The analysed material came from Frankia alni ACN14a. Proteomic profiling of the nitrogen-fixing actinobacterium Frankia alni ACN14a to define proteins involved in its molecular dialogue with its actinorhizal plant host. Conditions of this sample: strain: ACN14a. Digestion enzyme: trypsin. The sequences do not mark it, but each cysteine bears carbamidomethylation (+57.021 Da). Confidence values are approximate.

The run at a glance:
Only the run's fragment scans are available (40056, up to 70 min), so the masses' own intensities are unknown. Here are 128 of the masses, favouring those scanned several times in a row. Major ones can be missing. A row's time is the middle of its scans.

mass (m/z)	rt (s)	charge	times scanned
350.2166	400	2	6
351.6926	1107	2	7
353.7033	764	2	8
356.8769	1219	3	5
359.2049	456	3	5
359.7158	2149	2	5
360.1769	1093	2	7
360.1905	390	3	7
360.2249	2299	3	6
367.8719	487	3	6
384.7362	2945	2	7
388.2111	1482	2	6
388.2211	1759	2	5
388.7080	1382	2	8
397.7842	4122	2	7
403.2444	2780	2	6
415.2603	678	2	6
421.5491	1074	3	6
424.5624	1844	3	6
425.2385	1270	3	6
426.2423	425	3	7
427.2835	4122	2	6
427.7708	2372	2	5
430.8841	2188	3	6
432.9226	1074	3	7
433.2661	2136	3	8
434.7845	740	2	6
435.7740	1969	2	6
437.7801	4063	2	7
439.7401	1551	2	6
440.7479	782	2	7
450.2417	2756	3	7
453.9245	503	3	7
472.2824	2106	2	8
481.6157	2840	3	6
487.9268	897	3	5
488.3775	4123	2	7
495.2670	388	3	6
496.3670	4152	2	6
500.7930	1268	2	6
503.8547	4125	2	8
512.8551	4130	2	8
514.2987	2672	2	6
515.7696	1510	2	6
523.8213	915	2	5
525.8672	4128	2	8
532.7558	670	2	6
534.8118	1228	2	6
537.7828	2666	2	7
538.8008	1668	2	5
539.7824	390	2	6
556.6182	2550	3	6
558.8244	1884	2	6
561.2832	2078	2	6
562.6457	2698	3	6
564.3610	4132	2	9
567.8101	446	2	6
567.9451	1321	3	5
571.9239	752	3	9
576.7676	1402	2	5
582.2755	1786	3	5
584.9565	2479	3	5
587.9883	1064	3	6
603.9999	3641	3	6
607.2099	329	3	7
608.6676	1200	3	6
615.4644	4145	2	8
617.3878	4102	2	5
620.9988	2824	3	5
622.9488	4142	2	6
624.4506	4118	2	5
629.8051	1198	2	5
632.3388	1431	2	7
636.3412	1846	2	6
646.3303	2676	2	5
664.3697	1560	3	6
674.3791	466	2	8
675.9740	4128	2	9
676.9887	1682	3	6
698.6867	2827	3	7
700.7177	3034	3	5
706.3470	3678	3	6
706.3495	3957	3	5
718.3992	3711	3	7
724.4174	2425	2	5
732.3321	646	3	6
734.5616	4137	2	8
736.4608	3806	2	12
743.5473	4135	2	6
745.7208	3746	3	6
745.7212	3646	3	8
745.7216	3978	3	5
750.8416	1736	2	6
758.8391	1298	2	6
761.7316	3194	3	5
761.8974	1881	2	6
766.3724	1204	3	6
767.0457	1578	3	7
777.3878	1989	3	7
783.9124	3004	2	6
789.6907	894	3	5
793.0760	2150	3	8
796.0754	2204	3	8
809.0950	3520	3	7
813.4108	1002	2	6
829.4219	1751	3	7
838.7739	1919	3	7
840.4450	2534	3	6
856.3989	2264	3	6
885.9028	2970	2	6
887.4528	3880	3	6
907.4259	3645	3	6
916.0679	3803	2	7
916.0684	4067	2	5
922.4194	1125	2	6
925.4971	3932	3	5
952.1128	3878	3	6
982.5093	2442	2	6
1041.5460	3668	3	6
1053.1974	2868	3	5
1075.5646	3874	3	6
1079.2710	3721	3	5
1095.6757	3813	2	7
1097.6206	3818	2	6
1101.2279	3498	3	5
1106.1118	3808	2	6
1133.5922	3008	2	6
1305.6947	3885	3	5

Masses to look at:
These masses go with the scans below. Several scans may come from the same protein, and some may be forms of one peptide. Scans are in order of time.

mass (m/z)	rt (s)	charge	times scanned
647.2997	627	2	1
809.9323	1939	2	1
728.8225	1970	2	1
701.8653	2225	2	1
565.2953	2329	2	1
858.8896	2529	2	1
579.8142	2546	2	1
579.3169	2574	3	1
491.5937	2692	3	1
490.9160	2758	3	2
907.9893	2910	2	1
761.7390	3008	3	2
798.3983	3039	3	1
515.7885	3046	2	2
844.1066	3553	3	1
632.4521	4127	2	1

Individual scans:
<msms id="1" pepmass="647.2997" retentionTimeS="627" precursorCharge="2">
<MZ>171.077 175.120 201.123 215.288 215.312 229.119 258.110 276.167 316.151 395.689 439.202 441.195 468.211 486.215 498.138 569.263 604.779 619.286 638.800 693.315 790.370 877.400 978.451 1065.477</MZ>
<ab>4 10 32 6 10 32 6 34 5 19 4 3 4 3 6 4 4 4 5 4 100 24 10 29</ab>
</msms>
Identified fragments: y1 at 175.120 | a2 at 201.123 | b2 at 229.119 | y2 at 276.167 | b3 at 316.151 | y8²⁺ at 395.689 | y9²⁺ at 439.202 | b5-H2O at 486.215 | y7 at 693.315 | y8 at 790.370 | y9 at 877.400 | y10 at 978.451 | y11 at 1065.477
Candidate: VESTSPGSASDTR - high

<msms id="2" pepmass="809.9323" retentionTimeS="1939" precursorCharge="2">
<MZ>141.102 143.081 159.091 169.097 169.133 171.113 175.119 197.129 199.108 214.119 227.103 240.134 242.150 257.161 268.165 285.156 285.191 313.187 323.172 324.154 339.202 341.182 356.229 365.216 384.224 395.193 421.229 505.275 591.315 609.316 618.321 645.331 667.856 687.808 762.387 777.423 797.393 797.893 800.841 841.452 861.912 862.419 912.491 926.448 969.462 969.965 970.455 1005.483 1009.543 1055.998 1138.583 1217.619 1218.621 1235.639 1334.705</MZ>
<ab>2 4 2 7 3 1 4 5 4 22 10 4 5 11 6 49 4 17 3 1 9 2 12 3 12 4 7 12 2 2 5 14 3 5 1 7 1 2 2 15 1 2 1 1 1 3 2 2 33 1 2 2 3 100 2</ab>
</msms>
Identified fragments: PA-CO internal at 141.102 | b2 at 143.081 | PA internal at 169.097 | VP-CO internal at 169.133 | AV internal at 171.113 | y1 at 175.119 | VP internal at 197.129 | PE-CO internal at 199.108 | b3 at 214.119 | PE internal at 227.103 | AAV internal at 242.150 | a4 at 257.161 | AVP internal at 268.165 | b4 at 285.156 | AAAV internal at 313.187 | PEP internal at 324.154 | AAVP internal at 339.202 | a5 at 356.229 | PAPV internal at 365.216 | b5 at 384.224 | PEPA internal at 395.193 | y9²⁺ at 421.229 | y11²⁺ at 505.275 | PEPAPV internal at 591.315 | y13-H2O²⁺ at 609.316 | y13²⁺ at 618.321 | y7 at 645.331 | y14²⁺ at 667.856 | y9 at 841.452 | y10 at 912.491 | y11 at 1009.543 | y12 at 1138.583 | y13-H2O at 1217.619 | y13-NH3 at 1218.621 | y13 at 1235.639 | y14 at 1334.705
Candidate: AAAAVPEPAPVPATSGGR - high

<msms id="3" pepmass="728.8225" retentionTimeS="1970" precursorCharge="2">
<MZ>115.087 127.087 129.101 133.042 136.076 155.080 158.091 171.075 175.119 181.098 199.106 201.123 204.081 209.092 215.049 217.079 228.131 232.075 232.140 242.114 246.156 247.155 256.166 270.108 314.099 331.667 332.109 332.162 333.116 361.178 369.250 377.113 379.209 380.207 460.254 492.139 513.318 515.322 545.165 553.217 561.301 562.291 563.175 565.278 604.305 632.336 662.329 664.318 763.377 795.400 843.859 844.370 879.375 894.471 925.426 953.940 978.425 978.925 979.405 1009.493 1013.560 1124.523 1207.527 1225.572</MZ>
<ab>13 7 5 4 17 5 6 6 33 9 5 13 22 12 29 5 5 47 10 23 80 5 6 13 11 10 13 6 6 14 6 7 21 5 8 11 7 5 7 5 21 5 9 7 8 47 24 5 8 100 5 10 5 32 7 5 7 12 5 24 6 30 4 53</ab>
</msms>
Identified fragments: C(cam) immonium at 133.042 | Y immonium at 136.076 | y1-NH3 at 158.091 | y1 at 175.119 | TV internal at 201.123 | a2 at 204.081 | b2 at 232.075 | y2 at 246.156 | TDD-H2O internal at 314.099 | TDD internal at 332.109 | y3 at 361.178 | CTD internal at 377.113 | y4 at 460.254 | CTDD internal at 492.139 | b5-H2O at 545.165 | y5 at 561.301 | b5 at 563.175 | y6 at 632.336 | y7 at 795.400 | y8 at 894.471 | y9 at 1009.493 | y10 at 1124.523 | y11 at 1225.572
Candidate: ACTDDVYATVDAR - high

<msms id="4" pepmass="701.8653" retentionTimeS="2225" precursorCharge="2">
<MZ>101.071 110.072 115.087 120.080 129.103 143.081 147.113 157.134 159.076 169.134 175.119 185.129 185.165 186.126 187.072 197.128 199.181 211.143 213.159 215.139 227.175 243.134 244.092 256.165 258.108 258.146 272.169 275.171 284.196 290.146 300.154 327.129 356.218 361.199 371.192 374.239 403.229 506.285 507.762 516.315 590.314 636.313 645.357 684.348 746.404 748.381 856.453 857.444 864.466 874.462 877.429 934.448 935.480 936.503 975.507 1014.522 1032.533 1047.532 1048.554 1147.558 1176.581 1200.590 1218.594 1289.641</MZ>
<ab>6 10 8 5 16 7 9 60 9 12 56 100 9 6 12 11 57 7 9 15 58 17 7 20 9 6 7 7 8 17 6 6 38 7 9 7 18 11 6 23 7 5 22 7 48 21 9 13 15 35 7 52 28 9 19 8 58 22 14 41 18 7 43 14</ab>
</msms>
Identified fragments: Q immonium at 101.071 | AA-CO internal at 115.087 | AA internal at 143.081 | a2 at 157.134 | GT internal at 159.076 | y1 at 175.119 | b2 at 185.129 | AD internal at 187.072 | LL-CO internal at 199.181 | EL-CO internal at 215.139 | LL internal at 227.175 | EL internal at 243.134 | ADG internal at 244.092 | b3 at 256.165 | AAD internal at 258.108 | y2 at 290.146 | ELL internal at 356.218 | b4 at 371.192 | y3 at 403.229 | y9-H2O²⁺ at 507.762 | y4 at 516.315 | y12-H2O²⁺ at 636.313 | y5 at 645.357 | y6 at 746.404 | y7-H2O at 856.453 | y7 at 874.462 | y8 at 975.507 | y9-H2O at 1014.522 | y9 at 1032.533 | y10 at 1147.558 | y11-H2O at 1200.590 | y11 at 1218.594 | y12 at 1289.641
Candidate: LAADGTQTELLDR - high

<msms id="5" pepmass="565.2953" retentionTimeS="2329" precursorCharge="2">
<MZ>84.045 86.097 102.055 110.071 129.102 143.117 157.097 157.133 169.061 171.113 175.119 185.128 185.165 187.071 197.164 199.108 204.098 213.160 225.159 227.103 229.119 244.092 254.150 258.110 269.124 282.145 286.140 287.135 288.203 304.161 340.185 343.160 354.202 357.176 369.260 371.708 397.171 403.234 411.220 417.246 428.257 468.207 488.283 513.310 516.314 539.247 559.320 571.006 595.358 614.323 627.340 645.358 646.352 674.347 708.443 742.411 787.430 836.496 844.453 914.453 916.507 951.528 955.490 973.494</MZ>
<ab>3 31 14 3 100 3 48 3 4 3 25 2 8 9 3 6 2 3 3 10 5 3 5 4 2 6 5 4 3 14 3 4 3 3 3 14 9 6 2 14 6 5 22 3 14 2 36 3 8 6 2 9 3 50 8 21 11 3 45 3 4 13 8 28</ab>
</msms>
Identified fragments: E-H2O immonium at 84.045 | L/I immonium at 86.097 | E immonium at 102.055 | a2 at 129.102 | GL-CO internal at 143.117 | b2 at 157.097 | AI-CO internal at 157.133 | EG-H2O internal at 169.061 | GL internal at 171.113 | y1 at 175.119 | AI internal at 185.128 | EG internal at 187.071 | VE internal at 229.119 | DAA internal at 258.110 | b3 at 286.140 | y2-NH3 at 287.135 | y2 at 304.161 | b4 at 343.160 | GLDA internal at 357.176 | y3 at 417.246 | y4 at 488.283 | y5 at 559.320 | y6 at 674.347 | y7 at 787.430 | y8 at 844.453 | y9 at 973.494
Candidate: GVEGLDAAIER - high

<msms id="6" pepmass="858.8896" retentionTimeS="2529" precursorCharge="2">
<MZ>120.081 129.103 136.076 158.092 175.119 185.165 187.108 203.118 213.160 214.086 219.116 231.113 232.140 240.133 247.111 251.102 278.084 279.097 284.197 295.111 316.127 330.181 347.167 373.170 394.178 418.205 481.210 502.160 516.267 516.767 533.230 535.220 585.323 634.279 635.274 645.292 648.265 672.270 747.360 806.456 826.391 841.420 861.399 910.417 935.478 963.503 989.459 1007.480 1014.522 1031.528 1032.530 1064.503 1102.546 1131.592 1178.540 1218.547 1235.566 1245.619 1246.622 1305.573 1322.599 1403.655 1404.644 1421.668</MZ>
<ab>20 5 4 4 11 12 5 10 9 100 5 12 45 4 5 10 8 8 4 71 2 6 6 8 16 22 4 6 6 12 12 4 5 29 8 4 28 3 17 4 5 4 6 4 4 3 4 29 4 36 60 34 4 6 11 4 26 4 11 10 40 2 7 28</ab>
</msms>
Identified fragments: F immonium at 120.081 | Y immonium at 136.076 | y1-NH3 at 158.092 | y1 at 175.119 | VS internal at 187.108 | M[Oxidation]V-CO internal at 219.116 | b2-CH4SO at 231.113 | y2 at 232.140 | M[Oxidation]V internal at 247.111 | b2 at 295.111 | SGNG internal at 316.127 | b3-CH4SO at 330.181 | y3 at 347.167 | b3 at 394.178 | y4 at 418.205 | b4 at 481.210 | y5 at 533.230 | y6 at 634.279 | y7 at 747.360 | precursor-CH4SO²⁺ at 826.391 | y8 at 910.417 | y9-H2O at 989.459 | y9 at 1007.480 | y10 at 1064.503 | y11 at 1178.540 | y12-NH3 at 1218.547 | y12 at 1235.566 | y13-NH3 at 1305.573 | y13 at 1322.599 | y14-H2O at 1403.655 | y14-NH3 at 1404.644 | y14 at 1421.668
Candidate: FM[Oxidation]VSGNGPYLTDADGR with an M+1 precursor - high

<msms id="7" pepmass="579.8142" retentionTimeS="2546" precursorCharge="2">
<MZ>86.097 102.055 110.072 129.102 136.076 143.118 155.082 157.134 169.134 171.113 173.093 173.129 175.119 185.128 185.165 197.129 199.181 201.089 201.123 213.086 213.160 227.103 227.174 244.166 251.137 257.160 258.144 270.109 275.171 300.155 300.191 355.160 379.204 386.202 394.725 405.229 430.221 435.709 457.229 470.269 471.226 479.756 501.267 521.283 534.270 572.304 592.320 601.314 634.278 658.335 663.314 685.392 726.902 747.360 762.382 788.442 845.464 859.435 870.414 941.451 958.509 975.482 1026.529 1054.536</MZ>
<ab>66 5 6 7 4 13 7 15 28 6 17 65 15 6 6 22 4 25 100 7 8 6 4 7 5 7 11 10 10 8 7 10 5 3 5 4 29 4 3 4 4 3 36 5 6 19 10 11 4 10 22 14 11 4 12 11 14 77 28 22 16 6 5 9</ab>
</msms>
Identified fragments: E immonium at 102.055 | a2 at 173.129 | y1 at 175.119 | b2 at 201.123 | y2-NH3 at 257.160 | b3 at 300.191 | y3 at 405.229 | y7²⁺ at 430.221 | y8²⁺ at 479.756 | y4 at 534.270 | y5 at 663.314 | y6 at 762.382 | y7 at 859.435 | y8 at 958.509
Candidate: TVVPVEEMVR - high
Probably co-isolated: AIDLIDEAGSR/2 at m/z 580.30, with b2 at 185.128 | b3 at 300.155 | y6 at 634.278 | y7 at 747.360 | y9 at 975.482

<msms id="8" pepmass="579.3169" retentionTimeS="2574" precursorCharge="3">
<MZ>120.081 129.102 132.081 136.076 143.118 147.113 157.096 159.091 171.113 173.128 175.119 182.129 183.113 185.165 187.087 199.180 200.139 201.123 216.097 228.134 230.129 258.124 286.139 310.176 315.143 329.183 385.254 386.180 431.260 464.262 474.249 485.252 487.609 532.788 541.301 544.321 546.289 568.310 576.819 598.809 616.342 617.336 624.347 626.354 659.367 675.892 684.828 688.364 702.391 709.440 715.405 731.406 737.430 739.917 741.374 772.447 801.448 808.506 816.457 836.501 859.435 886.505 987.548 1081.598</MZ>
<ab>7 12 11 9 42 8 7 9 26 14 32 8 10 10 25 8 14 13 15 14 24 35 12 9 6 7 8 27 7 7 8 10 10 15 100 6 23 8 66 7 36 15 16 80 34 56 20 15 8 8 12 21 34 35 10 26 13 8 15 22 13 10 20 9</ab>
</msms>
Identified fragments: VA-CO internal at 143.118 | W immonium at 159.091 | VA internal at 171.113 | y1 at 175.119 | QV-CO internal at 200.139 | QV internal at 228.134 | a2 at 230.129 | b2 at 258.124 | WQ internal at 315.143 | y3 at 385.254 | b3 at 386.180 | y8²⁺ at 464.262 | b4 at 485.252 | y10-NH3²⁺ at 532.788 | y10²⁺ at 541.301 | y11-NH3²⁺ at 568.310 | y11²⁺ at 576.819 | y12²⁺ at 626.354 | y13²⁺ at 675.892 | y14-NH3²⁺ at 731.406 | y14²⁺ at 739.917 | y10 at 1081.598
Candidate: AWQVVAPGPMGTRPLR - high

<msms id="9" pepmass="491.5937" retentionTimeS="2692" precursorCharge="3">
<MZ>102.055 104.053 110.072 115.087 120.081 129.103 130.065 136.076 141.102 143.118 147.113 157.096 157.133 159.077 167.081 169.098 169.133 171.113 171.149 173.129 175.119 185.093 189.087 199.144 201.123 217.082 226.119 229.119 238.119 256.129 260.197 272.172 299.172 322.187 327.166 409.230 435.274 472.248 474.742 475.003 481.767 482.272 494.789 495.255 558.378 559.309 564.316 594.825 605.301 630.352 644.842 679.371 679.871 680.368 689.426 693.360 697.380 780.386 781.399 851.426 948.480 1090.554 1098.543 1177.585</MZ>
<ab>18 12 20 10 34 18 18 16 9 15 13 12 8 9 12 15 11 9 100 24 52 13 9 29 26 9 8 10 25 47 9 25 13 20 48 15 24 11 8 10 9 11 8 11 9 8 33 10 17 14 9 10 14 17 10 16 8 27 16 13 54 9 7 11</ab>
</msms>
Identified fragments: E immonium at 102.055 | F immonium at 120.081 | a2 at 171.149 | y1 at 175.119 | b2 at 199.144 | PSA-H2O internal at 238.119 | PSA internal at 256.129 | y2 at 322.187 | PSAA internal at 327.166 | y3 at 435.274 | y8²⁺ at 474.742 | PSAAPA internal at 495.255 | y4 at 564.316 | y5 at 693.360 | y6 at 780.386 | y7 at 851.426 | y8 at 948.480 | y10 at 1090.554 | y11 at 1177.585
Candidate: VVPSAAPASEELFR - high

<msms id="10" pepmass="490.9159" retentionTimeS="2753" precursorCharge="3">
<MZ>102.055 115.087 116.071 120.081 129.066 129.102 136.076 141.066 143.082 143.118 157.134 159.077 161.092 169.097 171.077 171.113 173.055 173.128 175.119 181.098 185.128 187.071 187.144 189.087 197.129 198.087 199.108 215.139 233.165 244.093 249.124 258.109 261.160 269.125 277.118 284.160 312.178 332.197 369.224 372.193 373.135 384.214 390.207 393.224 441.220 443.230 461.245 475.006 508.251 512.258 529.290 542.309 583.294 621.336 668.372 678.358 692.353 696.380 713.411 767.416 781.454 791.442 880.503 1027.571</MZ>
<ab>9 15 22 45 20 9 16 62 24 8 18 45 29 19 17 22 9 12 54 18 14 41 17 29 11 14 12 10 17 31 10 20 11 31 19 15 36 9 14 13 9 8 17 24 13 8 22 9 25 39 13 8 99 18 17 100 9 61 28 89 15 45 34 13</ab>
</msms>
Identified fragments: E immonium at 102.055 | AA-CO internal at 115.087 | F immonium at 120.081 | GA internal at 129.066 | AA internal at 143.082 | LA-CO internal at 157.134 | a2 at 159.077 | DG internal at 173.055 | y1 at 175.119 | LA internal at 185.128 | b2 at 187.071 | FL-CO internal at 233.165 | b3 at 244.093 | EF-CO internal at 249.124 | GAE internal at 258.109 | FL internal at 261.160 | EF internal at 277.118 | y2 at 312.178 | FLA internal at 332.197 | DGAE internal at 373.135 | y7²⁺ at 384.214 | y3 at 441.220 | y4 at 512.258 | y5 at 583.294 | y6 at 696.380 | y7 at 767.416 | y8 at 880.503 | y9 at 1027.571
Candidate: ADGAEFLAIAAEHR - high

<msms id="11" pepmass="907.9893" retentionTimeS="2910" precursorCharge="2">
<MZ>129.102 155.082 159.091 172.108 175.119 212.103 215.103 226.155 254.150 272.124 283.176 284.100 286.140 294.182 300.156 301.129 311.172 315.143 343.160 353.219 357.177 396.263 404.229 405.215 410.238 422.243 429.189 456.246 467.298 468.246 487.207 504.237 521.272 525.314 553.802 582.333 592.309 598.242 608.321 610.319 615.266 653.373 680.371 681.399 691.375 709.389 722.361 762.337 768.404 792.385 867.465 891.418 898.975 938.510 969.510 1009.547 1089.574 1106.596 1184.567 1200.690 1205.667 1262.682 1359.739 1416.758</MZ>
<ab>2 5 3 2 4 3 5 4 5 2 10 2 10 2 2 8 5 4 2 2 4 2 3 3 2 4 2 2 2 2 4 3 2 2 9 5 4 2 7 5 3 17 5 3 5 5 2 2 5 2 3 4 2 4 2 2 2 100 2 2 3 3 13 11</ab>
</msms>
Identified fragments: GP internal at 155.082 | y1 at 175.119 | GPG internal at 212.103 | b2 at 215.103 | PGV internal at 254.150 | b3 at 286.140 | DAL internal at 300.156 | GPGV internal at 311.172 | VDAG internal at 343.160 | DALG internal at 357.177 | PGVPA internal at 422.243 | b5 at 456.246 | y5 at 525.314 | y12²⁺ at 553.802 | y6 at 582.333 | b7-H2O at 592.309 | b7 at 610.319 | y7 at 653.373 | y15²⁺ at 680.371 | b8-H2O at 691.375 | b8 at 709.389 | y8 at 768.404 | y9 at 867.465 | y10 at 938.510 | y11 at 1009.547 | y12-NH3 at 1089.574 | y12 at 1106.596 | y13 at 1205.667 | y14 at 1262.682 | y15 at 1359.739 | y16 at 1416.758
Candidate: VDALGPGVPAAVDAGPPGVR - high

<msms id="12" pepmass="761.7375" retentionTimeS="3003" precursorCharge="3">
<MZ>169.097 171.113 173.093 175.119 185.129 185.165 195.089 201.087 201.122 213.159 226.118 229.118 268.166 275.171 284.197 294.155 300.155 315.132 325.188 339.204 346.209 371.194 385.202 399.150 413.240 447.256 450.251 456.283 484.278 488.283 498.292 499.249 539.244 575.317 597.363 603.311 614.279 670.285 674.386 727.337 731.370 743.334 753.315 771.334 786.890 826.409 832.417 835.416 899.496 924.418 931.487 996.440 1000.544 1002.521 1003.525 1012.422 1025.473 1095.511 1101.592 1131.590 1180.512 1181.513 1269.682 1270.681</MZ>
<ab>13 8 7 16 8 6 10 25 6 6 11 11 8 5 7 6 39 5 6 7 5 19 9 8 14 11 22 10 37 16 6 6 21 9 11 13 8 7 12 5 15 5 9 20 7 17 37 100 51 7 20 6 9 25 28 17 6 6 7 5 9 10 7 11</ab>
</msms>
Identified fragments: none
Candidate: no confident match
Part of the spectrum fits: LDAAGADPDGEPAVAVTQDALER/3 at m/z 761.04, with y1 at 175.119 | b2 at 229.118 | b3 at 300.155 | b4 at 371.194 | y4 at 488.283 | b6 at 499.249 | y5 at 603.311 | b7 at 614.279 | y6 at 731.370 | y7 at 832.417 | y8 at 931.487 | y9 at 1002.521 | b11 at 1012.422 | y10 at 1101.592 | b13 at 1180.512 | y12 at 1269.682

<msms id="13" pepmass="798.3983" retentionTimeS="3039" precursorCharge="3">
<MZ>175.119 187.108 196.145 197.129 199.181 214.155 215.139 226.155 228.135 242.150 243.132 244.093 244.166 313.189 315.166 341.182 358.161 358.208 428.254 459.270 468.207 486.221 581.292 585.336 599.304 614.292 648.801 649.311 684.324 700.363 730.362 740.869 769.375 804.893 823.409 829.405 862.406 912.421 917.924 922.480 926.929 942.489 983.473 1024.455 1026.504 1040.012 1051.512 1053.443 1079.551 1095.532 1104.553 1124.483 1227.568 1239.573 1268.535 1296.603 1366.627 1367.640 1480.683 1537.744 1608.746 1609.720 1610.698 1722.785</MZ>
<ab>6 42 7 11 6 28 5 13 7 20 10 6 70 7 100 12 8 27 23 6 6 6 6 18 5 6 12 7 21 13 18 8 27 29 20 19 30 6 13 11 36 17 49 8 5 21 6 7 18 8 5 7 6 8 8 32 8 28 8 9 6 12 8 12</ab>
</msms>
Identified fragments: b2 at 187.108 | QI-CO internal at 214.155 | LE-CO internal at 215.139 | y2-H2O at 226.155 | VQ internal at 228.135 | QI internal at 242.150 | LE internal at 243.132 | DQ internal at 244.093 | y2 at 244.166 | AGLA internal at 313.189 | b3 at 315.166 | y3-NH3 at 341.182 | LED internal at 358.161 | y3 at 358.208 | b4 at 428.254 | LEDQ internal at 486.221 | y5 at 585.336 | y11²⁺ at 648.801 | y12²⁺ at 684.324 | y6 at 700.363 | y13²⁺ at 740.869 | y14²⁺ at 769.375 | y15²⁺ at 804.893 | y7 at 829.405 | y16²⁺ at 862.406 | y17-H2O²⁺ at 917.924 | y17²⁺ at 926.929 | y8 at 942.489 | y18²⁺ at 983.473 | y19²⁺ at 1040.012 | y9 at 1079.551 | y20-NH3²⁺ at 1095.532 | y10 at 1239.573 | y11 at 1296.603 | y12 at 1367.640 | y14 at 1537.744
Candidate: SVQILEDAGLAGCHLEDQVNPK - high

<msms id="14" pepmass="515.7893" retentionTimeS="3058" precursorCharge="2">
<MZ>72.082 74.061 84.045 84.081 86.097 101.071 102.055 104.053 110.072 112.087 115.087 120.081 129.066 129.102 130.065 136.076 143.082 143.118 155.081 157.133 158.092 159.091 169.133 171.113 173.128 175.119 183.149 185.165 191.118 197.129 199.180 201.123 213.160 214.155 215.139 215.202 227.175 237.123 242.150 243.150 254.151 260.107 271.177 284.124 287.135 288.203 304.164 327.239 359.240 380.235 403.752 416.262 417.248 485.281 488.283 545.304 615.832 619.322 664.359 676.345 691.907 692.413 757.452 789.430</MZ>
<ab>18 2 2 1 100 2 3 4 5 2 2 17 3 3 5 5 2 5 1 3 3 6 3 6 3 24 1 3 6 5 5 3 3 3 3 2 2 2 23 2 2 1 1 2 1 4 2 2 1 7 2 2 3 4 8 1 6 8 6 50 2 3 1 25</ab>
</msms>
Identified fragments: E-H2O immonium at 84.045 | L/I immonium at 86.097 | a2 at 101.071 | E immonium at 102.055 | M immonium at 104.053 | R-NH3 immonium at 112.087 | b2 at 129.066 | GI-CO internal at 143.118 | y1-NH3 at 158.092 | GI internal at 171.113 | y1 at 175.119 | IL-CO internal at 199.180 | a3 at 214.155 | IL internal at 227.175 | b3 at 242.150 | GMA internal at 260.107 | y2-NH3 at 287.135 | y2 at 304.164 | y3 at 417.248 | y4 at 488.283 | y5 at 619.322 | y6 at 676.345 | y7 at 789.430
Candidate: AGILGMALER - high

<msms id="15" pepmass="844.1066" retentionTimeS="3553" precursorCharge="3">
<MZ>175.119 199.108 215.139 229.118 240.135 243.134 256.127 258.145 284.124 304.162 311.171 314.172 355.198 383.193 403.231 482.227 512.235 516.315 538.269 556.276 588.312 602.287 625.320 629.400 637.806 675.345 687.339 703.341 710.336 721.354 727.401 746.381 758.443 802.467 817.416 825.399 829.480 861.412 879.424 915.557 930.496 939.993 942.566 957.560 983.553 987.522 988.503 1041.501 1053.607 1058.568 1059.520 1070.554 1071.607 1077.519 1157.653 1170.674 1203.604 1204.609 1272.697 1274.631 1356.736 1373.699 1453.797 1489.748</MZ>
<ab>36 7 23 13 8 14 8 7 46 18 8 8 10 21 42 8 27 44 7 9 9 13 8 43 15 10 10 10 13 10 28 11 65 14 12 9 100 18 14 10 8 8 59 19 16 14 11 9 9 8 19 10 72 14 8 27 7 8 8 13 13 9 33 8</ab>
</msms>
Identified fragments: y1 at 175.119 | TP internal at 199.108 | EL-CO internal at 215.139 | EV internal at 229.118 | b3-H2O at 240.135 | EL internal at 243.134 | b3 at 258.145 | PGE internal at 284.124 | y2 at 304.162 | b4-H2O at 311.171 | ELA internal at 314.172 | PGEV internal at 383.193 | y3 at 403.231 | PTPGE internal at 482.227 | PGEVE internal at 512.235 | y4 at 516.315 | b7-H2O at 556.276 | PGEVEL internal at 625.320 | y5 at 629.400 | b8-H2O at 703.341 | b8 at 721.354 | y13²⁺ at 727.401 | y6 at 758.443 | y7 at 829.480 | b10-H2O at 861.412 | b10 at 879.424 | y8 at 942.566 | b12-H2O at 1059.520 | y9 at 1071.607 | b12 at 1077.519 | y10 at 1170.674 | y12 at 1356.736 | y13 at 1453.797
Candidate: AVSAGTSFGTPTPGEVELAELIVER - high

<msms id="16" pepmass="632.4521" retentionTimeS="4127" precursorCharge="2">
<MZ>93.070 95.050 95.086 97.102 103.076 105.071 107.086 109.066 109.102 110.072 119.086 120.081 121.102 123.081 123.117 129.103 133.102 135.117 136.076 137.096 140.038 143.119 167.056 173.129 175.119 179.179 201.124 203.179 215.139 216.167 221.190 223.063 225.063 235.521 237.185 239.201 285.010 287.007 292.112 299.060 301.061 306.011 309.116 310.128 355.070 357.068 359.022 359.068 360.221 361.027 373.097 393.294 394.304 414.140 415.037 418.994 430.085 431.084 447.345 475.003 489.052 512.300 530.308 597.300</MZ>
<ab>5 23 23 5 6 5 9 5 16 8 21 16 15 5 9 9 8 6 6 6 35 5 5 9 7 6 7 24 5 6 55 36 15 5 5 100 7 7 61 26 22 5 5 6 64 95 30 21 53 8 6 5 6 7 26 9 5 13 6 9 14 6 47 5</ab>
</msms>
Identified fragments: none
Candidate: no confident match

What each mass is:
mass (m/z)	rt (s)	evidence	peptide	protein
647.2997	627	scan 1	VESTSPGSASDTR	TetR-family transcriptional regulator (Q0RQU0)
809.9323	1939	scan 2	AAAAVPEPAPVPATSGGR	hemL
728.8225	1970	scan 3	ACTDDVYATVDAR	hemL
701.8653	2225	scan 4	LAADGTQTELLDR	prpB
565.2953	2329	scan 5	GVEGLDAAIER	prpB
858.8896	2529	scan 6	FM[Oxidation]VSGNGPYLTDADGR with an M+1 precursor	hemL
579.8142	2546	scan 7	TVVPVEEMVR	prpB
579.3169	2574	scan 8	AWQVVAPGPMGTRPLR	Probable alcohol dehydrogenase AdhA (Q0RT22)
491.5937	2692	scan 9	VVPSAAPASEELFR	hemL
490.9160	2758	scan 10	ADGAEFLAIAAEHR	Probable alcohol dehydrogenase AdhA (Q0RT22)
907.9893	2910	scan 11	VDALGPGVPAAVDAGPPGVR	Probable alcohol dehydrogenase AdhA (Q0RT22)
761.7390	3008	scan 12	unknown	-
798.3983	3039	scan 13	SVQILEDAGLAGCHLEDQVNPK	prpB
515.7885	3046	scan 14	AGILGMALER	TetR-family transcriptional regulator (Q0RQU0)
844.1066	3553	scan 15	AVSAGTSFGTPTPGEVELAELIVER	hemL
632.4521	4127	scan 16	unknown	-

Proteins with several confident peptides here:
- Scans 1 and 14: 2 peptides of TetR-family transcriptional regulator (FRAAL1425, Q0RQU0). These scans cover residues 2-14 and 156-165 of its 321 residues.
- Scans 2, 3, 6, 9 and 15: 5 peptides of Glutamate-1-semialdehyde 2,1-aminomutase (hemL, Q0RS03). These scans cover residues 4-17, 43-58, 86-110, 326-338 and 436-453 of its 454 residues.
- Scans 4, 5, 7 and 13: 4 peptides of Methylisocitrate lyase (prpB, Q0RFS9). These scans cover residues 103-124, 133-142, 166-176 and 257-269 of its 304 residues.
- Scans 8, 10 and 11: 3 peptides of Probable alcohol dehydrogenase AdhA (FRAAL0607, Q0RT22). These scans cover residues 3-18, 70-89 and 294-307 of its 340 residues.